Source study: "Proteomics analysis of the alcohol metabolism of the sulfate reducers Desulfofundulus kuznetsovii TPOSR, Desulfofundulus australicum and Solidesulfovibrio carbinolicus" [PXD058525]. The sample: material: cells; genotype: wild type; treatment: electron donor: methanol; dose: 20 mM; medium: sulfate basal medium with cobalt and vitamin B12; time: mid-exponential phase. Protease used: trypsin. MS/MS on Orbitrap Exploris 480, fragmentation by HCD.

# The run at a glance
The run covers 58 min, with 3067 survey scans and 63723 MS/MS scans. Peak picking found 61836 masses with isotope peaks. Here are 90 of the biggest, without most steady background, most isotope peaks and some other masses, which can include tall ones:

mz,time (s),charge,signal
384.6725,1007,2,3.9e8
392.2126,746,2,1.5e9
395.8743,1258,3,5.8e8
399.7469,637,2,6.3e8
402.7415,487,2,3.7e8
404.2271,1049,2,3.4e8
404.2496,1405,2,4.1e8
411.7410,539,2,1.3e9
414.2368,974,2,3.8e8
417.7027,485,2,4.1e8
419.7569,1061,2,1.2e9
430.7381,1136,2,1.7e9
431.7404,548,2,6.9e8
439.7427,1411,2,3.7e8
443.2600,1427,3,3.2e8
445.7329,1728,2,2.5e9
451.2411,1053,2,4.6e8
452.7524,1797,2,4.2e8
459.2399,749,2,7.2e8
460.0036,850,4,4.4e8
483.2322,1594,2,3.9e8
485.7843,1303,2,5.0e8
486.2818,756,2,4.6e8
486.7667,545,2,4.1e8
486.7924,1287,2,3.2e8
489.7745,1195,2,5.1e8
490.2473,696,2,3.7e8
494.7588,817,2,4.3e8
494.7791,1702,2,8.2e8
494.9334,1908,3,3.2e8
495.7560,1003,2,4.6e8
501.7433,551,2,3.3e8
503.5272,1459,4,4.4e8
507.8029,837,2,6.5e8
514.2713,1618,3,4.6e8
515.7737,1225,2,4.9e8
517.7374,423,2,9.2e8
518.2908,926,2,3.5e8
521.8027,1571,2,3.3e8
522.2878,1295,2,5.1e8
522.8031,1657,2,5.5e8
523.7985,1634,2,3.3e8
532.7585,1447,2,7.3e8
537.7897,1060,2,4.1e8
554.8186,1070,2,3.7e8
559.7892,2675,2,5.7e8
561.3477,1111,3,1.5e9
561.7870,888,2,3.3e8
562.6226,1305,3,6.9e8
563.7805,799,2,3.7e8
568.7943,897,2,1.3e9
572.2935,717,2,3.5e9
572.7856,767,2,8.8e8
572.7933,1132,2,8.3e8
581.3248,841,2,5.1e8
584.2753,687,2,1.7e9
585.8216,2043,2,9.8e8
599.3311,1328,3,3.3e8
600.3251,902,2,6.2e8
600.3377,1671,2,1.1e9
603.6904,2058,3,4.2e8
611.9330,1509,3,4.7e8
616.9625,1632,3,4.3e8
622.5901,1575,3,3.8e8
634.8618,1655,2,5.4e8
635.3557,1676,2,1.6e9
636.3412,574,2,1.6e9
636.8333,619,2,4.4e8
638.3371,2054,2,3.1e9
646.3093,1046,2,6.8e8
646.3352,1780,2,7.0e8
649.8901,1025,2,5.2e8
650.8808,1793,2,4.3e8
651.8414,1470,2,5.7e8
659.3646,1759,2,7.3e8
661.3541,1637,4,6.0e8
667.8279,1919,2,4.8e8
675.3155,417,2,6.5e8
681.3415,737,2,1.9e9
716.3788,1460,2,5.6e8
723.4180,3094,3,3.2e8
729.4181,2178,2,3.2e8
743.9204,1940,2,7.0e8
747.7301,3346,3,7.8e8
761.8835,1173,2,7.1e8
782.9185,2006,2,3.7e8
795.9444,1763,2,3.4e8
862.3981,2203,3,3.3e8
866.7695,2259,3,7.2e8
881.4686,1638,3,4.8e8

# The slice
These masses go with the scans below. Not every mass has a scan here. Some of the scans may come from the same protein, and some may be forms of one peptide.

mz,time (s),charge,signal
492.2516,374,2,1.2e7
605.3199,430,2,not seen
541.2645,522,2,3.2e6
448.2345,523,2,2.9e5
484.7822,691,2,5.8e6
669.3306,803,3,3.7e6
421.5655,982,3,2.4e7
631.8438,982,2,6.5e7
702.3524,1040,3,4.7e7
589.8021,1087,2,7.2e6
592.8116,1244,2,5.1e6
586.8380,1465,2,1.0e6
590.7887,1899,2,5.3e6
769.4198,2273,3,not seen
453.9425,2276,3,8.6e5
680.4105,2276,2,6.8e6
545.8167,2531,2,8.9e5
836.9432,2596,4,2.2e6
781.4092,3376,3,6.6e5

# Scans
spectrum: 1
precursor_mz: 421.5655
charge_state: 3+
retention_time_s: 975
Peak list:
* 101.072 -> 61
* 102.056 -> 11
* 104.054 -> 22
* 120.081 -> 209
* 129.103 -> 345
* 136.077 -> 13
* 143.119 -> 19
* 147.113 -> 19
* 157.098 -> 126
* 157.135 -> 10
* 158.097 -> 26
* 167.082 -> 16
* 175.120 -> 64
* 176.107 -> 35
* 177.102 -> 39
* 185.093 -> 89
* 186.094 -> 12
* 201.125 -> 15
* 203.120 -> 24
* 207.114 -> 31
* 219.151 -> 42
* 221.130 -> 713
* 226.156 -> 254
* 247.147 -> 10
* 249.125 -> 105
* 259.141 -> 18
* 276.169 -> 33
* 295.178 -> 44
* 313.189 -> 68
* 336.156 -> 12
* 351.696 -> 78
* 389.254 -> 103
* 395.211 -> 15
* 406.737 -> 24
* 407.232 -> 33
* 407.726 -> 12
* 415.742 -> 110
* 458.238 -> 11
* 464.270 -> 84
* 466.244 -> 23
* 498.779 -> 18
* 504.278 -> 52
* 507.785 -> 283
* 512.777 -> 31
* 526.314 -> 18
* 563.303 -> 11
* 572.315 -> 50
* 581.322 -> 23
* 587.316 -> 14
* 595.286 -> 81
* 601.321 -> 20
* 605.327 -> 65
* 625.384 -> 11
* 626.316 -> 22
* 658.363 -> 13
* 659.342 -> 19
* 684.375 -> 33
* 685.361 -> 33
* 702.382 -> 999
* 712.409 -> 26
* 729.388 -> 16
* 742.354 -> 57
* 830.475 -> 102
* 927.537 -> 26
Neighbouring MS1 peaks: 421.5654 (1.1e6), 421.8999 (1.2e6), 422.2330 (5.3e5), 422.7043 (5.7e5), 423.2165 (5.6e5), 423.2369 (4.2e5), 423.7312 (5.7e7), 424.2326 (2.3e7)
Peak assignments: 175.120 -> y_1, 276.169 -> y_2, 389.254 -> y_3, 504.278 -> y_4, 605.327 -> y_5, 702.382 -> y_6, 351.696 -> y_6^2+, 830.475 -> y_7, 415.742 -> y_7^2+, 927.537 -> y_8, 464.270 -> y_8^2+, 507.785 -> y_9^2+, 581.322 -> y_10^2+, 249.125 -> b_2, 336.156 -> b_3, 658.363 -> b_6, 259.141 -> y_2-NH3, 587.316 -> y_5-H2O, 684.375 -> y_6-H2O, 685.361 -> y_6-NH3, 406.737 -> y_7-H2O^2+, 407.232 -> y_7-NH3^2+, 498.779 -> y_9-H2O^2+, 572.315 -> y_10-H2O^2+, 221.130 -> a_2, 157.098 -> SP-CO internal, 167.082 -> SP-H2O internal, 185.093 -> SP internal, 226.156 -> PK internal, 295.178 -> SPK-H2O internal, 313.189 -> SPK internal, 120.081 -> immonium F
Putative peptide: TFSPKPTDITR [99%]

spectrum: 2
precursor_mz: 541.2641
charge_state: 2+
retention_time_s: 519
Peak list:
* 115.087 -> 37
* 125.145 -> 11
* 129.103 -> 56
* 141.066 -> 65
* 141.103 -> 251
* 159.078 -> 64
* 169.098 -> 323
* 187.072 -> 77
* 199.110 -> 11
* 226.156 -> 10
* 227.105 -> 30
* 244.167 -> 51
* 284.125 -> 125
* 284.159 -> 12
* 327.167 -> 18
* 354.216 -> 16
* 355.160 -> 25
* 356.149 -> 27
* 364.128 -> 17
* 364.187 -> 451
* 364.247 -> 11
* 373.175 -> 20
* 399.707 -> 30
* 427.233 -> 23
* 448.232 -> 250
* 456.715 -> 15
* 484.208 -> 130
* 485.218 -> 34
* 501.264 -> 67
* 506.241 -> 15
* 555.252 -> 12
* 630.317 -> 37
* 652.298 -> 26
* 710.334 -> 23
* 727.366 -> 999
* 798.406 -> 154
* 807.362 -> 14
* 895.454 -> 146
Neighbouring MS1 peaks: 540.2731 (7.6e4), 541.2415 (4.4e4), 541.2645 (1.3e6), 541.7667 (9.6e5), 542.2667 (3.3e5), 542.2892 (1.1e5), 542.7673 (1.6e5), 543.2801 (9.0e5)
Peak assignments: 244.167 -> y_2, 501.264 -> y_4, 630.317 -> y_5, 727.366 -> y_6, 364.187 -> y_6^2+, 798.406 -> y_7, 399.707 -> y_7^2+, 895.454 -> y_8, 448.232 -> y_8^2+, 187.072 -> b_2, 284.125 -> b_3, 355.160 -> b_4, 129.103 -> y_1-H2O, 226.156 -> y_2-H2O, 354.216 -> y_3-H2O, 710.334 -> y_6-NH3, 159.078 -> a_2, 327.167 -> a_4, 141.103 -> PA-CO internal, 169.098 -> PA internal, 199.110 -> PE-CO internal, 227.105 -> PE internal, 356.149 -> PEE internal, 484.208 -> PEEQ internal, 652.298 -> PAPEEQ internal
Putative peptide: ADPAPEEQPK [99%]

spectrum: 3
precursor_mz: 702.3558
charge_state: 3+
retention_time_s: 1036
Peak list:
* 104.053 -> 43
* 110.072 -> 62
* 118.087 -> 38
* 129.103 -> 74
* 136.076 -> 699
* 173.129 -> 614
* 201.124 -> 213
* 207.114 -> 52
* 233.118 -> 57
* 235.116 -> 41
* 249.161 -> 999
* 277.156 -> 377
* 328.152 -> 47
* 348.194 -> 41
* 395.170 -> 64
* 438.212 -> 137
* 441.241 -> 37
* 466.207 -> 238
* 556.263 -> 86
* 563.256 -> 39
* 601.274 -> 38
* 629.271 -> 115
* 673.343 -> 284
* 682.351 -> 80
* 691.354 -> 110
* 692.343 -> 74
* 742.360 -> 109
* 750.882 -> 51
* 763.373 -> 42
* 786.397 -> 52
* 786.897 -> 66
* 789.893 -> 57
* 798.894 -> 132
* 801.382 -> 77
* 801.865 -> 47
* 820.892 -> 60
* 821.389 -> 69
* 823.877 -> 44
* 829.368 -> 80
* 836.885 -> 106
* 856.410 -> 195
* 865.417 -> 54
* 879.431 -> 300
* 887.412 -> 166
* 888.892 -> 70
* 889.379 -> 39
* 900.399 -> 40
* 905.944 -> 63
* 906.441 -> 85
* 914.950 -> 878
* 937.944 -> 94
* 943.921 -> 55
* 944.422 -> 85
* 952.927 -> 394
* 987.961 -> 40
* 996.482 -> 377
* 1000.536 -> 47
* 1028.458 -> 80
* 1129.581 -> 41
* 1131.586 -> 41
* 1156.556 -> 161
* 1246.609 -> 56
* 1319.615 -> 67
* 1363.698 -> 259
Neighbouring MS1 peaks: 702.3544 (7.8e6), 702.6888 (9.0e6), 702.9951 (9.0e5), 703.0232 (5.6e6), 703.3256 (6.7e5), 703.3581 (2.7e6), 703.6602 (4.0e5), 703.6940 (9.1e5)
Peak assignments: 118.087 -> y_1, 673.343 -> y_6, 1000.536 -> y_9, 1129.581 -> y_10, 1363.698 -> y_12, 682.351 -> y_12^2+, 750.882 -> y_13^2+, 786.397 -> y_14^2+, 879.431 -> y_16^2+, 914.950 -> y_17^2+, 996.482 -> y_18^2+, 277.156 -> b_2, 348.194 -> b_3, 742.360 -> b_7, 905.944 -> y_17-H2O^2+, 906.441 -> y_17-NH3^2+, 987.961 -> y_18-NH3^2+, 820.892 -> b_15-H2O^2+, 249.161 -> a_2, 328.152 -> PET internal, 395.170 -> GEAH internal, 466.207 -> HEAQ internal, 556.263 -> PETLD internal, 691.354 -> PHEAQK internal, 110.072 -> immonium H, 136.076 -> immonium Y, 786.897 -> y_14^2+ M+1, 821.389 -> b_15-H2O^2+ M+1
Putative peptide: IYAGEAHPHEAQKPETLDV [99%]

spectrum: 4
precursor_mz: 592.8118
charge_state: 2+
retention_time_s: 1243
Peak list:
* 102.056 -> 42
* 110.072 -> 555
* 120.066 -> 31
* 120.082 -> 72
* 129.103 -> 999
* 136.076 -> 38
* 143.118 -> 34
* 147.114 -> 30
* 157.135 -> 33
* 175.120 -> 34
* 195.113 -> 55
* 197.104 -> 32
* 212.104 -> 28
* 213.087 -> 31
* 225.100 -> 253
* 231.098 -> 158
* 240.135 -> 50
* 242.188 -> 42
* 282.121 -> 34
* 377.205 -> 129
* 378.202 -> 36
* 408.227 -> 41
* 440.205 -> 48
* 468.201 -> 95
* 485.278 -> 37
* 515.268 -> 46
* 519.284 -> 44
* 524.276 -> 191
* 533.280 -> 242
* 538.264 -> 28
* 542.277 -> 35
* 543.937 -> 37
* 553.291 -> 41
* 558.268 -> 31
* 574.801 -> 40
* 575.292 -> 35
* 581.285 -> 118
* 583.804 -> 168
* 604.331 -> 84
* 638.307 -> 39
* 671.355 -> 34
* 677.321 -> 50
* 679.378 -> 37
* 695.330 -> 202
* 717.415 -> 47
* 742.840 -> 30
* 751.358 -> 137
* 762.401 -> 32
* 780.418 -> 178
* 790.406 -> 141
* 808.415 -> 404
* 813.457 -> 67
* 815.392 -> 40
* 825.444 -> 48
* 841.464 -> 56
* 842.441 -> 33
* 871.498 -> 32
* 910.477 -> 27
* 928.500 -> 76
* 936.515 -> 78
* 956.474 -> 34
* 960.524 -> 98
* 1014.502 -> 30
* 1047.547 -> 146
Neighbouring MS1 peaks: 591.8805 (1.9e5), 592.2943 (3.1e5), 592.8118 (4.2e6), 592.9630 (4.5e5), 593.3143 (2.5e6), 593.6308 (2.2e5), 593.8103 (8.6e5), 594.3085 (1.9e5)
Peak assignments: 120.066 -> y_1, 377.205 -> y_3, 604.331 -> y_6, 717.415 -> y_7, 960.524 -> y_9, 1047.547 -> y_10, 524.276 -> y_10^2+, 225.100 -> b_2, 282.121 -> b_3, 468.201 -> b_4, 581.285 -> b_5, 638.307 -> b_6, 695.330 -> b_7, 808.415 -> b_8, 936.515 -> b_9, 533.280 -> b_10^2+, 102.056 -> y_1-H2O, 231.098 -> y_2-H2O, 677.321 -> b_7-H2O, 790.406 -> b_8-H2O, 197.104 -> a_2, 440.205 -> a_4, 553.291 -> a_5, 780.418 -> a_8, 583.804 -> precursor-H2O^2+, 242.188 -> LK internal, 110.072 -> immonium H
Putative peptide: HSGWIGGLKET [99%]

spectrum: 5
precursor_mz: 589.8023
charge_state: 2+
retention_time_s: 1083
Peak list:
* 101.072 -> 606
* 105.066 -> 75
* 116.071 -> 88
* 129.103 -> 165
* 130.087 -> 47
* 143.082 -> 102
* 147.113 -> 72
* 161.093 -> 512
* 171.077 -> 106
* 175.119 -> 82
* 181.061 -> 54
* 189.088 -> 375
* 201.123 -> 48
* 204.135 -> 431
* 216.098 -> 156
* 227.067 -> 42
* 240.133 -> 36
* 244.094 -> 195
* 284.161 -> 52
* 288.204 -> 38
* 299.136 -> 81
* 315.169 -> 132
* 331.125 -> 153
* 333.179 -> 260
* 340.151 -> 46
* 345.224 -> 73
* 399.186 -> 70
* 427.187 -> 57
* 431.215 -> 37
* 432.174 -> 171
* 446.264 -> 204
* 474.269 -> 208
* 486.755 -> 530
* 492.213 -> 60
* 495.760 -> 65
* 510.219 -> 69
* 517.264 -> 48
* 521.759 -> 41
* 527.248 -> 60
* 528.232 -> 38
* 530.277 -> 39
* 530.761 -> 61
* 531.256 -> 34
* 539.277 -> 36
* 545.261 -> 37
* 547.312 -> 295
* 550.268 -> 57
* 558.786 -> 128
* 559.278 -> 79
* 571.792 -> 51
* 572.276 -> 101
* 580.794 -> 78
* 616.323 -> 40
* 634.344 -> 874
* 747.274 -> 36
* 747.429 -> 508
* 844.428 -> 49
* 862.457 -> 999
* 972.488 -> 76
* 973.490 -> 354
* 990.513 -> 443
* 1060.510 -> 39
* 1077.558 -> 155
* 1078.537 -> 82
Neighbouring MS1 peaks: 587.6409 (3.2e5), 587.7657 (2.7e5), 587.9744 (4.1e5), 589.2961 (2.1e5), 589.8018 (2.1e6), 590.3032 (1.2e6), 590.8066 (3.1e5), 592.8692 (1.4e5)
Peak assignments: 147.113 -> y_1, 204.135 -> y_2, 333.179 -> y_3, 446.264 -> y_4, 547.312 -> y_5, 634.344 -> y_6, 747.429 -> y_7, 862.457 -> y_8, 990.513 -> y_9, 495.760 -> y_9^2+, 1077.558 -> y_10, 539.277 -> y_10^2+, 189.088 -> b_2, 432.174 -> b_4, 545.261 -> b_5, 129.103 -> y_1-H2O, 130.087 -> y_1-NH3, 315.169 -> y_3-H2O, 973.490 -> y_9-NH3, 486.755 -> y_9-H2O^2+, 530.761 -> y_10-NH3^2+, 171.077 -> b_2-H2O, 299.136 -> b_3-H2O, 527.248 -> b_5-H2O, 528.232 -> b_5-NH3, 161.093 -> a_2, 517.264 -> a_5, 580.794 -> precursor-H2O^2+, 201.123 -> LS internal, 216.098 -> SQ internal, 244.094 -> QD internal, 331.125 -> SQD internal, 431.215 -> STLE internal, 101.072 -> immonium Q
Putative peptide: TSQDLSTLEGK [99%]

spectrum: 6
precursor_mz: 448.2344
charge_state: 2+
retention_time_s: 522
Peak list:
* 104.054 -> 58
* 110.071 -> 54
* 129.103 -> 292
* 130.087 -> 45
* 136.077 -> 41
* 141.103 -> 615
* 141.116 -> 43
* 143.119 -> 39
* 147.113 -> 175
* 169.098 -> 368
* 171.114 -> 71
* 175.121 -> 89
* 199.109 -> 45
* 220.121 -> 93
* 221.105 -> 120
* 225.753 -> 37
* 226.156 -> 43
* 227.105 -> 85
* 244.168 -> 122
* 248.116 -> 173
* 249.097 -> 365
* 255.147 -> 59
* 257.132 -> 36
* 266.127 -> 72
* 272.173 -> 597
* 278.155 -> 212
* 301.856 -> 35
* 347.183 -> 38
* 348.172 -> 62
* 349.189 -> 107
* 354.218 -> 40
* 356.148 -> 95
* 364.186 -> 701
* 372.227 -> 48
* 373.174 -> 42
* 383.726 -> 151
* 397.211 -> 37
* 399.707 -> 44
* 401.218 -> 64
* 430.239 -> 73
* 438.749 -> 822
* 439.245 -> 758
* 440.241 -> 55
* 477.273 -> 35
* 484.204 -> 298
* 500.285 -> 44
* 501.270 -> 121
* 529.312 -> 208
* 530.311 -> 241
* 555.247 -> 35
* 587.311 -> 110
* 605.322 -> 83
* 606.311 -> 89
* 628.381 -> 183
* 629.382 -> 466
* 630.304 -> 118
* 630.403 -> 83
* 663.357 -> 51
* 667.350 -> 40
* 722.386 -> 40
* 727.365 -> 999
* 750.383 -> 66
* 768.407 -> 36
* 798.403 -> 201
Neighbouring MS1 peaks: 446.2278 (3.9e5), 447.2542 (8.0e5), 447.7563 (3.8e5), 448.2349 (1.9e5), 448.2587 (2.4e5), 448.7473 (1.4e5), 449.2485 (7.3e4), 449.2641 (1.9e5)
Compared with scan 2, the neutral mass is about 186.06 Da lighter. The two peak together, so the shorter may have broken off the longer in the ion source. Recurring here: that scan's y_2, y_4, y_6, y_6^2+, y_7 and y_7^2+. Moved by the same mass: that scan's b_4 to 169.098 (b_2 here).
Peak assignments: 147.113 -> y_1, 244.168 -> y_2, 372.227 -> y_3, 501.270 -> y_4, 727.365 -> y_6, 364.186 -> y_6^2+, 798.403 -> y_7, 399.707 -> y_7^2+, 169.098 -> b_2, 129.103 -> y_1-H2O, 130.087 -> y_1-NH3, 226.156 -> y_2-H2O, 354.218 -> y_3-H2O, 141.103 -> a_2, 356.148 -> PEE internal, 484.204 -> PEEQ internal
Putative peptide: PAPEEQPK [99%]

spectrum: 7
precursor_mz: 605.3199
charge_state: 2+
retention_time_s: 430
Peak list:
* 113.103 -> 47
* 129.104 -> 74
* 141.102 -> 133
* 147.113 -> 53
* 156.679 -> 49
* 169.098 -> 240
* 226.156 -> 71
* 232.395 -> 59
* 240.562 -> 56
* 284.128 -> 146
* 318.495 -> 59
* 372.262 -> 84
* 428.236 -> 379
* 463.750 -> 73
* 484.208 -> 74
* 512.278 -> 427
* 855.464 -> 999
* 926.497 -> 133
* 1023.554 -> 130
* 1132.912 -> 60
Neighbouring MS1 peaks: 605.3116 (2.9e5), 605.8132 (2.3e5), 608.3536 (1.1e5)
Relative to scan 2, this peptide measures about 128.11 Da heavier. Recurring here: that scan's b_3. Shifted by that mass, divided by the ion's charge: that scan's y_6 to 855.464 (y_7 here), y_6^2+ to 428.236 (y_7^2+ here), y_7 to 926.497 (y_8 here), y_8 to 1023.554 (y_9 here), y_8^2+ to 512.278 (y_9^2+ here).
Peak assignments: 147.113 -> y_1, 372.262 -> y_3, 855.464 -> y_7, 428.236 -> y_7^2+, 926.497 -> y_8, 463.750 -> y_8^2+, 1023.554 -> y_9, 512.278 -> y_9^2+, 284.128 -> b_3, 129.104 -> y_1-H2O, 141.102 -> PA-CO internal, 169.098 -> PA internal, 226.156 -> PK internal, 484.208 -> PEEQ internal
Putative peptide: ADPAPEEQPKK [80%]

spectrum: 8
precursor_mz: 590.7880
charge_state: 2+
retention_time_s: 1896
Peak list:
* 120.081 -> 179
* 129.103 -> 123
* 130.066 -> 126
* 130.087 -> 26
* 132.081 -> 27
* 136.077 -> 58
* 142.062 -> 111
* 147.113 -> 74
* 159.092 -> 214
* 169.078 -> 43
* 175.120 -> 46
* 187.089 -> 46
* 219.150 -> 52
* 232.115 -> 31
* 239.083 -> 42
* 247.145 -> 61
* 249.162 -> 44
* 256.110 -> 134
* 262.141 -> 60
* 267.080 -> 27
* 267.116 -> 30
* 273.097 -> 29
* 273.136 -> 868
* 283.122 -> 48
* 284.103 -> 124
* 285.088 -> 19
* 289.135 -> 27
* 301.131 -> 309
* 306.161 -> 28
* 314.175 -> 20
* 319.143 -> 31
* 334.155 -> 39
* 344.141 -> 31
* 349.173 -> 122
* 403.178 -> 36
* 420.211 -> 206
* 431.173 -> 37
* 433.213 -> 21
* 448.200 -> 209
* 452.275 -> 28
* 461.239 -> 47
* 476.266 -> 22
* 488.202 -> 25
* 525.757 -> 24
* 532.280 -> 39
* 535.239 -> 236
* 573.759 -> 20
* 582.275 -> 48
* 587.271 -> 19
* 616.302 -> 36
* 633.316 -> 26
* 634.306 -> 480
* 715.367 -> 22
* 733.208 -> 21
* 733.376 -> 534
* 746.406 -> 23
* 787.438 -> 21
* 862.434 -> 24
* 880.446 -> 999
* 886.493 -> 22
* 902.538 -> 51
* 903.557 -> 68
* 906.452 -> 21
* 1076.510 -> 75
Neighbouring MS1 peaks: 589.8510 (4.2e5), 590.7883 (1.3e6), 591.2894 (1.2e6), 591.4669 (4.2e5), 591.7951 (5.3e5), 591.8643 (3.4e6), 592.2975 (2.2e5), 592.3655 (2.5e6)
Peak assignments: 147.113 -> y_1, 262.141 -> y_2, 349.173 -> y_3, 420.211 -> y_4, 535.239 -> y_5, 634.306 -> y_6, 733.376 -> y_7, 880.446 -> y_8, 301.131 -> b_2, 448.200 -> b_3, 129.103 -> y_1-H2O, 130.087 -> y_1-NH3, 616.302 -> y_6-H2O, 715.367 -> y_7-H2O, 862.434 -> y_8-H2O, 283.122 -> b_2-H2O, 284.103 -> b_2-NH3, 431.173 -> b_3-NH3, 273.136 -> a_2, 582.275 -> precursor-NH3^2+, 219.150 -> FV-CO internal, 247.145 -> FV internal, 306.161 -> WF-CO internal, 314.175 -> VVD internal, 334.155 -> WF internal, 461.239 -> FVVD internal, 120.081 -> immonium F, 159.092 -> immonium W
Putative peptide: NWFVVDASDK [99%]

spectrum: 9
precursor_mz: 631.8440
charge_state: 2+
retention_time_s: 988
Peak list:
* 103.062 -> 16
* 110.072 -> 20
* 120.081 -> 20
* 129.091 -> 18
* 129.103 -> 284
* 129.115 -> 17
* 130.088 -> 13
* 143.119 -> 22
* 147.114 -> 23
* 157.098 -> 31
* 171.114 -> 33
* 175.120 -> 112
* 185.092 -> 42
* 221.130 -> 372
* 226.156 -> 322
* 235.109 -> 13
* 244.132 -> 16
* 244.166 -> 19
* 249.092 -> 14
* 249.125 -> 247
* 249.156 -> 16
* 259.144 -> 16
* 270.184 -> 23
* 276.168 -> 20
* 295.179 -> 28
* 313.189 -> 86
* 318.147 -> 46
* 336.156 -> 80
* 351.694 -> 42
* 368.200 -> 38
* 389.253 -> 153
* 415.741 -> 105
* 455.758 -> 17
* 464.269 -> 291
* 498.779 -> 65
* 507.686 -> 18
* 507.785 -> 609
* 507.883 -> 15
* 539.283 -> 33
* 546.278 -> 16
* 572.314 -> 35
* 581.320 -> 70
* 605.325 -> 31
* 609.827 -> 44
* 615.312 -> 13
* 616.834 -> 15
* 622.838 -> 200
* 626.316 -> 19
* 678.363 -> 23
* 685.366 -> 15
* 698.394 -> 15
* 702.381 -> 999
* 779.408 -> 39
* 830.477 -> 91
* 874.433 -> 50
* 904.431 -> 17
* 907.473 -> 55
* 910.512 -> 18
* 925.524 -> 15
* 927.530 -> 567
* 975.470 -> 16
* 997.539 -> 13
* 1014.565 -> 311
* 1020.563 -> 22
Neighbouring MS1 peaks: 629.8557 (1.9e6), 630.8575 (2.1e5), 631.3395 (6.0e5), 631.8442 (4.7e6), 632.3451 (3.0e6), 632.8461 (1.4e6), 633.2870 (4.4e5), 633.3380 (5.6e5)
Same neutral mass as scan 1, in a different charge state and at about the same time. The peaks in common include scan 1's y_6, y_6^2+, y_7, y_7^2+, y_8, y_8^2+, y_9^2+ and y_10^2+.
Peak assignments: 175.120 -> y_1, 276.168 -> y_2, 389.253 -> y_3, 605.325 -> y_5, 702.381 -> y_6, 351.694 -> y_6^2+, 830.477 -> y_7, 415.741 -> y_7^2+, 927.530 -> y_8, 464.269 -> y_8^2+, 1014.565 -> y_9, 507.785 -> y_9^2+, 581.320 -> y_10^2+, 249.125 -> b_2, 336.156 -> b_3, 874.433 -> b_8, 259.144 -> y_2-NH3, 910.512 -> y_8-NH3, 455.758 -> y_8-NH3^2+, 997.539 -> y_9-NH3, 498.779 -> y_9-H2O^2+, 572.314 -> y_10-H2O^2+, 318.147 -> b_3-H2O, 221.130 -> a_2, 622.838 -> precursor-H2O^2+, 157.098 -> SP-CO internal, 185.092 -> SP internal, 226.156 -> PK internal, 235.109 -> FS internal, 295.179 -> SPK-H2O internal, 313.189 -> SPK internal, 539.283 -> PKPTD internal, 120.081 -> immonium F, 129.115 -> immonium R
Putative peptide: TFSPKPTDITR [99%]

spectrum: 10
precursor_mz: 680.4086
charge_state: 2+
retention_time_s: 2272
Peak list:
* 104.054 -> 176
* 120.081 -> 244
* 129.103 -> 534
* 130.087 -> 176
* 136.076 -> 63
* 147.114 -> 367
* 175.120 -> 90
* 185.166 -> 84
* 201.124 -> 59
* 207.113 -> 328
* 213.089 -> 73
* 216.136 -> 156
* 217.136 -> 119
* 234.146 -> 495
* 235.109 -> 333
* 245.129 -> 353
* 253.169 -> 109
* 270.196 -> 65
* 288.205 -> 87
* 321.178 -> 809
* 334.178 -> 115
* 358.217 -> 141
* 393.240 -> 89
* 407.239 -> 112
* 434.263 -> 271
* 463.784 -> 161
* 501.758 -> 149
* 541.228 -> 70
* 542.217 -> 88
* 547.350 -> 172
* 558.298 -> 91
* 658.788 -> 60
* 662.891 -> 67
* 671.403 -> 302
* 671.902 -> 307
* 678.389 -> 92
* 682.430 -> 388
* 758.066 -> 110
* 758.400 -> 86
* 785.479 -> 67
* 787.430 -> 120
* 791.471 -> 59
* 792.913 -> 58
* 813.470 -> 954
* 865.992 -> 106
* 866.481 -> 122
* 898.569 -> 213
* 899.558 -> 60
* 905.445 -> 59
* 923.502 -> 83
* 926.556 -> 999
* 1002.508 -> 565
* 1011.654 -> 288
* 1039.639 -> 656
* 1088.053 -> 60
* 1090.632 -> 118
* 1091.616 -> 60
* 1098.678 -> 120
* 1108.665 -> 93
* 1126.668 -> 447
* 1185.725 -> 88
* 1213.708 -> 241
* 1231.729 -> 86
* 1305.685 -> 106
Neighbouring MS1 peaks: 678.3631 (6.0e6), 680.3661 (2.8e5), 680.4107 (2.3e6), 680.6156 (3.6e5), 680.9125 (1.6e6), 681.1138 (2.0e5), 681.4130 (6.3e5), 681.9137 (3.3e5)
Peak assignments: 147.114 -> y_1, 234.146 -> y_2, 321.178 -> y_3, 434.263 -> y_4, 547.350 -> y_5, 678.389 -> y_6, 791.471 -> y_7, 1090.632 -> y_10, 270.196 -> b_2, 682.430 -> b_6, 813.470 -> b_7, 407.239 -> b_7^2+, 926.556 -> b_8, 463.784 -> b_8^2+, 1039.639 -> b_9, 1126.668 -> b_10, 1213.708 -> b_11, 129.103 -> y_1-H2O, 130.087 -> y_1-NH3, 216.136 -> y_2-H2O, 253.169 -> b_2-NH3, 1108.665 -> b_10-H2O, 785.479 -> a_7, 1098.678 -> a_10, 671.403 -> precursor-H2O^2+, 671.902 -> precursor-NH3^2+, 201.124 -> LS internal, 358.217 -> LLM internal, 104.054 -> immonium M
Putative peptide: IRDALLMLLSSK [99%]

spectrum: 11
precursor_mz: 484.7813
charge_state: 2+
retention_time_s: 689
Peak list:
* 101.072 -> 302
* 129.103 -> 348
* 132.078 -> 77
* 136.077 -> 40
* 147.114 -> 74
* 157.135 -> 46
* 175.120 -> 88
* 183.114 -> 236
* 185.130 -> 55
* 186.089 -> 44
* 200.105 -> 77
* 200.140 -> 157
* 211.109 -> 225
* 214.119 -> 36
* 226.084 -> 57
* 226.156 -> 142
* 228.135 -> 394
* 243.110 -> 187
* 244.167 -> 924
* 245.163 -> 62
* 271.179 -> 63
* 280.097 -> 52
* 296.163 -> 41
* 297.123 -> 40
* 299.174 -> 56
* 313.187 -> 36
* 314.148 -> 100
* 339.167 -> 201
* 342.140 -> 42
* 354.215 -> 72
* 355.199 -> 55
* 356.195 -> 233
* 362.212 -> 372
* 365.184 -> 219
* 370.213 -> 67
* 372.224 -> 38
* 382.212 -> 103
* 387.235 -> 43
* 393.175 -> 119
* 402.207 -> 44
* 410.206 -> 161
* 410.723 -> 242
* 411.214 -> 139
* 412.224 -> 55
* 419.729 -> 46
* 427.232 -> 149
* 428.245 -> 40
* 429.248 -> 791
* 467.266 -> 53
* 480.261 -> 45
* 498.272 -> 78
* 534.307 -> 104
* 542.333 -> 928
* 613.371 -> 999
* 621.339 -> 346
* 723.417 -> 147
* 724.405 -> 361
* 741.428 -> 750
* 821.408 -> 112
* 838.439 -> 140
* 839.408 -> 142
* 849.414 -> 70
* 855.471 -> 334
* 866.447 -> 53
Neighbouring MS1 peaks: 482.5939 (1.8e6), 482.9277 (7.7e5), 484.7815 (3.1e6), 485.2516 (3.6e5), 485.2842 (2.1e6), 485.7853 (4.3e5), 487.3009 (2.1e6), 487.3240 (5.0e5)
Peak assignments: 147.114 -> y_1, 244.167 -> y_2, 372.224 -> y_3, 429.248 -> y_4, 542.333 -> y_5, 613.371 -> y_6, 741.428 -> y_7, 855.471 -> y_8, 428.245 -> y_8^2+, 228.135 -> b_2, 356.195 -> b_3, 427.232 -> b_4, 129.103 -> y_1-H2O, 226.156 -> y_2-H2O, 354.215 -> y_3-H2O, 355.199 -> y_3-NH3, 412.224 -> y_4-NH3, 724.405 -> y_7-NH3, 838.439 -> y_8-NH3, 419.729 -> y_8-NH3^2+, 211.109 -> b_2-NH3, 339.167 -> b_3-NH3, 410.206 -> b_4-NH3, 200.140 -> a_2, 157.135 -> AI-CO internal, 185.130 -> AI internal, 186.089 -> GQ internal, 200.105 -> QA internal, 243.110 -> NQ internal, 299.174 -> IGQ internal, 313.187 -> QAI internal, 314.148 -> NQA internal, 370.213 -> QAIG internal, 101.072 -> immonium Q
Putative peptide: LNQAIGQPK [99%]

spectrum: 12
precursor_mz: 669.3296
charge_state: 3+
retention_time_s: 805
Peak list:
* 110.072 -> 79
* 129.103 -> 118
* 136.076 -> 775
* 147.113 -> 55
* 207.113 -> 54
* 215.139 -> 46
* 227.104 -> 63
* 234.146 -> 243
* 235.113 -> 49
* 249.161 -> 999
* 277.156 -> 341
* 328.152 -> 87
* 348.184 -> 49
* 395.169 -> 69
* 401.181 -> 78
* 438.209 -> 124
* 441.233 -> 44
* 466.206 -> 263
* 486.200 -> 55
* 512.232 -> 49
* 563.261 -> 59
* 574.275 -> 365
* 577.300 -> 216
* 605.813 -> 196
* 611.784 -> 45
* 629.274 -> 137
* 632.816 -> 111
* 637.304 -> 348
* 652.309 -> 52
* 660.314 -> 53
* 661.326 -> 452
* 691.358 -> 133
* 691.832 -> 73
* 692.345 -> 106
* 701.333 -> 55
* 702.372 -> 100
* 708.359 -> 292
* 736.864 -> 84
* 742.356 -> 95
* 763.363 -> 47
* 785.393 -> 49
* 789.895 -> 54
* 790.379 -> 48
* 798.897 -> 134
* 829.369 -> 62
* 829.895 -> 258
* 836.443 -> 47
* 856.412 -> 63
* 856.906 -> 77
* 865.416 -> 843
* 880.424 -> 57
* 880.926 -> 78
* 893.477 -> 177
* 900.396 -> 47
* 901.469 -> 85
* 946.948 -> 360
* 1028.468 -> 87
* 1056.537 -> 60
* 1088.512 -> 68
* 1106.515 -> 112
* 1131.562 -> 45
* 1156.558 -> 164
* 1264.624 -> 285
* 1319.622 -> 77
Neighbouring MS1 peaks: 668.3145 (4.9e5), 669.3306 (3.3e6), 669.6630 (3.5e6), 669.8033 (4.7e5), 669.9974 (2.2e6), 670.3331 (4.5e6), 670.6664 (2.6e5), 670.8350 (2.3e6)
Against scan 3, the neutral mass is about 99.08 Da lighter. Shared peaks include scan 3's b_2 and b_7. Shifted by that mass, divided by the ion's charge: that scan's y_6 to 574.275 (y_5 here), y_9 to 901.469 (y_8 here), y_12 to 1264.624 (y_11 here), y_12^2+ to 632.816 (y_11^2+ here), y_14^2+ to 736.864 (y_13^2+ here).
Peak assignments: 574.275 -> y_5, 702.372 -> y_6, 901.469 -> y_8, 1264.624 -> y_11, 632.816 -> y_11^2+, 736.864 -> y_13^2+, 865.416 -> y_16^2+, 946.948 -> y_17^2+, 277.156 -> b_2, 742.356 -> b_7, 880.424 -> b_16^2+, 692.345 -> y_12-H2O^2+, 856.412 -> y_16-H2O^2+, 856.906 -> y_16-NH3^2+, 249.161 -> a_2, 215.139 -> TL internal, 227.104 -> PE internal, 328.152 -> PET internal, 395.169 -> GEAH internal, 466.206 -> HEAQ internal, 563.261 -> PHEAQ internal, 691.358 -> PHEAQK internal, 110.072 -> immonium H, 136.076 -> immonium Y, 880.926 -> b_16^2+ M+1
Putative peptide: IYAGEAHPHEAQKPETLD [99%]

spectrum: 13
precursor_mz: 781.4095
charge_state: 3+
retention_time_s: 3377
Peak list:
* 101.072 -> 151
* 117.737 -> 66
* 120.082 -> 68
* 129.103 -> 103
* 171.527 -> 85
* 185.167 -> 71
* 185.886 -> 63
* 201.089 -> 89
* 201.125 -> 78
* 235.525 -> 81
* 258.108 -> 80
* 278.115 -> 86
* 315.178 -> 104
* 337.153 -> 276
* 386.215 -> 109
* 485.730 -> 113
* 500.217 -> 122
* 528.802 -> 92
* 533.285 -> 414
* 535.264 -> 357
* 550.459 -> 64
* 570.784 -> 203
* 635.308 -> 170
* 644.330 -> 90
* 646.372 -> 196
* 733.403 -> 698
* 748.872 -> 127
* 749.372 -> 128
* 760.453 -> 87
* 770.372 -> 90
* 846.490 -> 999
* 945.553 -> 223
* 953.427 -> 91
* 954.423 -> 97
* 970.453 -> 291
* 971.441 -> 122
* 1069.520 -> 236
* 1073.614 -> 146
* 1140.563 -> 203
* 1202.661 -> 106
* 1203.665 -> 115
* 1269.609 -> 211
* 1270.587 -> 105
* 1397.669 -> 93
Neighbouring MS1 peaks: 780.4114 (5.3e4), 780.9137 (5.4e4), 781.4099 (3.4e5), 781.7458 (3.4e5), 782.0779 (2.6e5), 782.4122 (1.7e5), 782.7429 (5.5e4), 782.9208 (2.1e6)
Peak assignments: 1073.614 -> y_10, 1202.661 -> y_11, 1069.520 -> b_9, 1140.563 -> b_10, 1269.609 -> b_11, 129.103 -> y_1-H2O, 120.082 -> immonium F, 1203.665 -> y_11 M+1
Putative peptide: FWPELAEVPAEAAVEAETRVK [45%]

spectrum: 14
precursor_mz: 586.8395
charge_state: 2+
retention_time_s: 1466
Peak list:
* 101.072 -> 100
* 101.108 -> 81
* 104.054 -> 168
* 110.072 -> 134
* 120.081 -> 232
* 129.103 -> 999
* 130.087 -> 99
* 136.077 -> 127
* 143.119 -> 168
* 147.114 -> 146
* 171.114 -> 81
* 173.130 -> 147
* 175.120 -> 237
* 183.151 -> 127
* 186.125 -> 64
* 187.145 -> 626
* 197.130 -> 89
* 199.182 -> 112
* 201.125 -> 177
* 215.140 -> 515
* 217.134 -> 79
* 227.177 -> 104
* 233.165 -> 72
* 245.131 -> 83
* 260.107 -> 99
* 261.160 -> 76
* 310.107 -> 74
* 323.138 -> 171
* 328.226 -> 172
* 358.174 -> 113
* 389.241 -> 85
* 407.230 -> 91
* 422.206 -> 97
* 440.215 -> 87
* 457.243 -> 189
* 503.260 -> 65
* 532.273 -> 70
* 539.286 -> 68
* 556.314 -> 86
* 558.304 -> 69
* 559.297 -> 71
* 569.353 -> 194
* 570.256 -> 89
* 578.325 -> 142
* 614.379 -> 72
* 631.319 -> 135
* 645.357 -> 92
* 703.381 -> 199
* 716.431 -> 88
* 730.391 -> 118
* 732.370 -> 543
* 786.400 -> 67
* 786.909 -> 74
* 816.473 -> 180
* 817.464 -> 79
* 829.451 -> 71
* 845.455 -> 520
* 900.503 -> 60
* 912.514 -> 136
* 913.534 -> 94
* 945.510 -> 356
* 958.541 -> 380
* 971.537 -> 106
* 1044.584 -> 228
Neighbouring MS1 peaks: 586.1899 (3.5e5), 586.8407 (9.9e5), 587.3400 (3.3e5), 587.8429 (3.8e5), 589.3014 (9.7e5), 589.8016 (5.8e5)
Peak assignments: 175.120 -> y_1, 503.260 -> y_4, 631.319 -> y_5, 732.370 -> y_6, 845.455 -> y_7, 958.541 -> y_8, 215.140 -> b_2, 328.226 -> b_3, 358.174 -> y_6-NH3^2+, 197.130 -> b_2-H2O, 187.145 -> a_2, 578.325 -> precursor-NH3^2+, 457.243 -> LTQN internal, 101.072 -> immonium Q
Putative peptide: TLLLTQNVDR [99%]

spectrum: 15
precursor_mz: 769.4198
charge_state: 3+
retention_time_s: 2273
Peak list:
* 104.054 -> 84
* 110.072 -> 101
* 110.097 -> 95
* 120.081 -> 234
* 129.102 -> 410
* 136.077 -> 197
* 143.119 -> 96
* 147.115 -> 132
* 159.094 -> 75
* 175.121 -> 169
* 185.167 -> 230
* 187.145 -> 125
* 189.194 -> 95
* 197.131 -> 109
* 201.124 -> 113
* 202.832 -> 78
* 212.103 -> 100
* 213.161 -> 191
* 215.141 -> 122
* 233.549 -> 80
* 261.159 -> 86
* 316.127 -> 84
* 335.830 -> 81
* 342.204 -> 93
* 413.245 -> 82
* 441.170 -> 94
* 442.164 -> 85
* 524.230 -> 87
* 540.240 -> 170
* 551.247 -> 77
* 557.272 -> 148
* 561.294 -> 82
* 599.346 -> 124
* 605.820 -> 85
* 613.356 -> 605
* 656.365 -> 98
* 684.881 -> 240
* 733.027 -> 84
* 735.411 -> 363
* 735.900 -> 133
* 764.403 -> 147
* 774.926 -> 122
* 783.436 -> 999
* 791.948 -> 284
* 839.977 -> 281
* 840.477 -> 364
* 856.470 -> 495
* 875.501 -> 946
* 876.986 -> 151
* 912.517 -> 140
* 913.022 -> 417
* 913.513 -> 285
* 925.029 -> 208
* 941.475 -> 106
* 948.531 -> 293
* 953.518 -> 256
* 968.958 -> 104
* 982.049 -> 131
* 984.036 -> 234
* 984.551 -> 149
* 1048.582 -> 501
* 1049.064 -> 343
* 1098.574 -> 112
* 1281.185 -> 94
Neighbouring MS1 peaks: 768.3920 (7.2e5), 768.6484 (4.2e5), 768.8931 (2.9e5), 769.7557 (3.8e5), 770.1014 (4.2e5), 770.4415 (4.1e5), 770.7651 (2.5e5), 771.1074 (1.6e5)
Peak assignments: 175.121 -> y_1, 613.356 -> y_5, 912.517 -> y_8, 783.436 -> y_14^2+, 839.977 -> y_15^2+, 875.501 -> y_16^2+, 925.029 -> y_17^2+, 982.049 -> y_18^2+, 557.272 -> b_6, 774.926 -> y_14-NH3^2+, 212.103 -> b_3-H2O, 441.170 -> b_5-NH3, 540.240 -> b_6-NH3, 316.127 -> SNN internal, 120.081 -> immonium F, 840.477 -> y_15^2+ M+1
Putative peptide: AASNNVALPPFVVNLADPNARR [90%]

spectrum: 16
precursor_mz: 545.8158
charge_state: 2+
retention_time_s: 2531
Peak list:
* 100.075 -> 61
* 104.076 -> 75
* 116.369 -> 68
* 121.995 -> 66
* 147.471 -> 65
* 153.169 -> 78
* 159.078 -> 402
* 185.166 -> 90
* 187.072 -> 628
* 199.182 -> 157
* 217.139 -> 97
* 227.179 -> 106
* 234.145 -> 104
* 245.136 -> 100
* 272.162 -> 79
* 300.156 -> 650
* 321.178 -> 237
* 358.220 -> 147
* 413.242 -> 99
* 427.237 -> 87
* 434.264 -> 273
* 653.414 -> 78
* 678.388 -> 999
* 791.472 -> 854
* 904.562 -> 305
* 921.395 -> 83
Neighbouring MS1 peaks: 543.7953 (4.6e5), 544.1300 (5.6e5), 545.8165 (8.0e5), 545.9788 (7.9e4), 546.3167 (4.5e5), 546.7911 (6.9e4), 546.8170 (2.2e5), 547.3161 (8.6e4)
Relative to scan 10, the neutral mass is about 269.19 Da lighter. Shared peaks include scan 10's y_2, y_3, y_4, y_6 and y_7. Shifted by that mass: that scan's b_6 to 413.242 (b_4 here).
Peak assignments: 234.145 -> y_2, 321.178 -> y_3, 434.264 -> y_4, 678.388 -> y_6, 791.472 -> y_7, 904.562 -> y_8, 187.072 -> b_2, 300.156 -> b_3, 413.242 -> b_4, 159.078 -> a_2, 272.162 -> a_3, 358.220 -> LLM internal
Putative peptide: DALLMLLSSK [99%]

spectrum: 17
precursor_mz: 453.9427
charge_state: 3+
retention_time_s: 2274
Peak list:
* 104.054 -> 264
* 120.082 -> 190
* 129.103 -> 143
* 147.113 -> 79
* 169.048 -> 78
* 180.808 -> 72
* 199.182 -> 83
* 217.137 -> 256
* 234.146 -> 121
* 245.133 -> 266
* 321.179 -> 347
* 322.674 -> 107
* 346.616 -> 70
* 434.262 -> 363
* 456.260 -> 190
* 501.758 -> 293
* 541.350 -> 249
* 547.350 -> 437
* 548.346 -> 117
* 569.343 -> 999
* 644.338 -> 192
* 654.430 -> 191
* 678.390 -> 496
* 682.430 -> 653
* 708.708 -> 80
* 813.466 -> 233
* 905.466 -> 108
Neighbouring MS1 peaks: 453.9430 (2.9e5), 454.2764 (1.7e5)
The same neutral mass as scan 10, in a different charge state and at about the same time. Shared peaks include scan 10's b_6, b_7, y_1, y_2, y_3, y_4, y_5 and y_6.
Peak assignments: 147.113 -> y_1, 234.146 -> y_2, 321.179 -> y_3, 434.262 -> y_4, 547.350 -> y_5, 678.390 -> y_6, 456.260 -> b_4, 569.343 -> b_5, 682.430 -> b_6, 813.466 -> b_7, 129.103 -> y_1-H2O, 541.350 -> a_5, 654.430 -> a_6, 217.137 -> LM-CO internal, 245.133 -> LM internal, 104.054 -> immonium M
Putative peptide: IRDALLMLLSSK [99%]

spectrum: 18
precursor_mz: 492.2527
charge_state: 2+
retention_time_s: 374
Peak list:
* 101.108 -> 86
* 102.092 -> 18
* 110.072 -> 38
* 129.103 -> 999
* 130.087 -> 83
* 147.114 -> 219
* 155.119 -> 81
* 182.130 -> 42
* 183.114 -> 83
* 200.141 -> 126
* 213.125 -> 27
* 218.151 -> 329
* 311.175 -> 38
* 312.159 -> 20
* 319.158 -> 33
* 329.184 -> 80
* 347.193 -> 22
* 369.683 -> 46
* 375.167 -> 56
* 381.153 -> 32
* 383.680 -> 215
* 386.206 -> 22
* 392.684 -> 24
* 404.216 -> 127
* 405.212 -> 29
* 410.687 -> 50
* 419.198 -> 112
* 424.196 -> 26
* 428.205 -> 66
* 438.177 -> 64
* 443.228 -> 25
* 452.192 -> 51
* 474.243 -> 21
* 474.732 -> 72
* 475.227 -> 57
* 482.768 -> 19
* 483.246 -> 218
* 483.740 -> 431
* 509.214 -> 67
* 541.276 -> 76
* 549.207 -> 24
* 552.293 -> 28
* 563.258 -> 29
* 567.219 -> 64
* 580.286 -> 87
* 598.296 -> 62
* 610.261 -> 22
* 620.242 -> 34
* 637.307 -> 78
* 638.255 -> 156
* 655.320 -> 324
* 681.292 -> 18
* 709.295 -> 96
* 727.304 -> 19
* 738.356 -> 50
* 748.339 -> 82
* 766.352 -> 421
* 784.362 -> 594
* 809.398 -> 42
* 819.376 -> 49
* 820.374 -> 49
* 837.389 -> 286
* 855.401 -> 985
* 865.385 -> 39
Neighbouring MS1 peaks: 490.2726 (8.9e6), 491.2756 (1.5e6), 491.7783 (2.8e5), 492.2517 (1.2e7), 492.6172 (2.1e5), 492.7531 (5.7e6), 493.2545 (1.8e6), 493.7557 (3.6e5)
Peak assignments: 147.114 -> y_1, 218.151 -> y_2, 347.193 -> y_3, 404.216 -> y_4, 541.276 -> y_5, 598.296 -> y_6, 655.320 -> y_7, 784.362 -> y_8, 392.684 -> y_8^2+, 855.401 -> y_9, 428.205 -> y_9^2+, 200.141 -> b_2, 329.184 -> b_3, 386.206 -> b_4, 443.228 -> b_5, 580.286 -> b_6, 637.307 -> b_7, 319.158 -> b_7^2+, 766.352 -> b_8, 383.680 -> b_8^2+, 837.389 -> b_9, 419.198 -> b_9^2+, 129.103 -> y_1-H2O, 130.087 -> y_1-NH3, 182.130 -> b_2-H2O, 183.114 -> b_2-NH3, 311.175 -> b_3-H2O, 312.159 -> b_3-NH3, 563.258 -> b_6-NH3, 748.339 -> b_8-H2O, 375.167 -> b_8-NH3^2+, 819.376 -> b_9-H2O, 410.687 -> b_9-NH3^2+, 101.108 -> a_1, 552.293 -> a_6, 738.356 -> a_8, 809.398 -> a_9, 483.246 -> precursor-H2O^2+, 483.740 -> precursor-NH3^2+, 381.153 -> EGGH internal, 110.072 -> immonium H, 820.374 -> b_9-H2O M+1
Putative peptide: KAEGGHGEAK [99%]

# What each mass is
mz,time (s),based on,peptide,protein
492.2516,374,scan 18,KAEGGHGEAK,Flagellar protein FliL (A0A4P6HQG8)
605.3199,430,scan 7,ADPAPEEQPKK (uncertain),"Flagellar protein FliL (A0A4P6HQG8), if the peptide is right"
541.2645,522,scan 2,ADPAPEEQPK,Flagellar protein FliL (A0A4P6HQG8)
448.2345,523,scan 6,PAPEEQPK,Flagellar protein FliL (A0A4P6HQG8)
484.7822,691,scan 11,LNQAIGQPK,Flagellar protein FliL (A0A4P6HQG8)
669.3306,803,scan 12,IYAGEAHPHEAQKPETLD,rplM
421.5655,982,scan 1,TFSPKPTDITR,rplM
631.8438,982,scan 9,TFSPKPTDITR,rplM
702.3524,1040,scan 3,IYAGEAHPHEAQKPETLDV,rplM
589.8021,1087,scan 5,TSQDLSTLEGK,Flagellar protein FliL (A0A4P6HQG8)
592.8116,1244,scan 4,HSGWIGGLKET,rplM
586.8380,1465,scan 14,TLLLTQNVDR,mnmG
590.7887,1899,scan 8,NWFVVDASDK,rplM
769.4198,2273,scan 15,AASNNVALPPFVVNLADPNARR,Flagellar protein FliL (A0A4P6HQG8)
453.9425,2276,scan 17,IRDALLMLLSSK,Flagellar protein FliL (A0A4P6HQG8)
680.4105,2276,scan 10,IRDALLMLLSSK,Flagellar protein FliL (A0A4P6HQG8)
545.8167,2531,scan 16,DALLMLLSSK,Flagellar protein FliL (A0A4P6HQG8)
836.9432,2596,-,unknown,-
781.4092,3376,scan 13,FWPELAEVPAEAAVEAETRVK (only a guess),"mnmG, if the peptide is right"

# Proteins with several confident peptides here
- Scans 1, 3, 4, 8, 9 and 12: 5 peptides of Large ribosomal subunit protein uL13 (rplM, A0A4P6HM15, Solidesulfovibrio carbinolicus). These scans cover residues 3-23, 77-87 and 124-142 of its 142 residues.
- Scans 2, 5, 6, 10, 11, 15, 16, 17 and 18: 8 peptides of Flagellar protein FliL (C3Y92_19880, A0A4P6HQG8, Solidesulfovibrio carbinolicus). These scans cover residues 2-11, 76-85, 100-121, 145-167 and 178-186 of its 198 residues. Scan 7 may belong here too.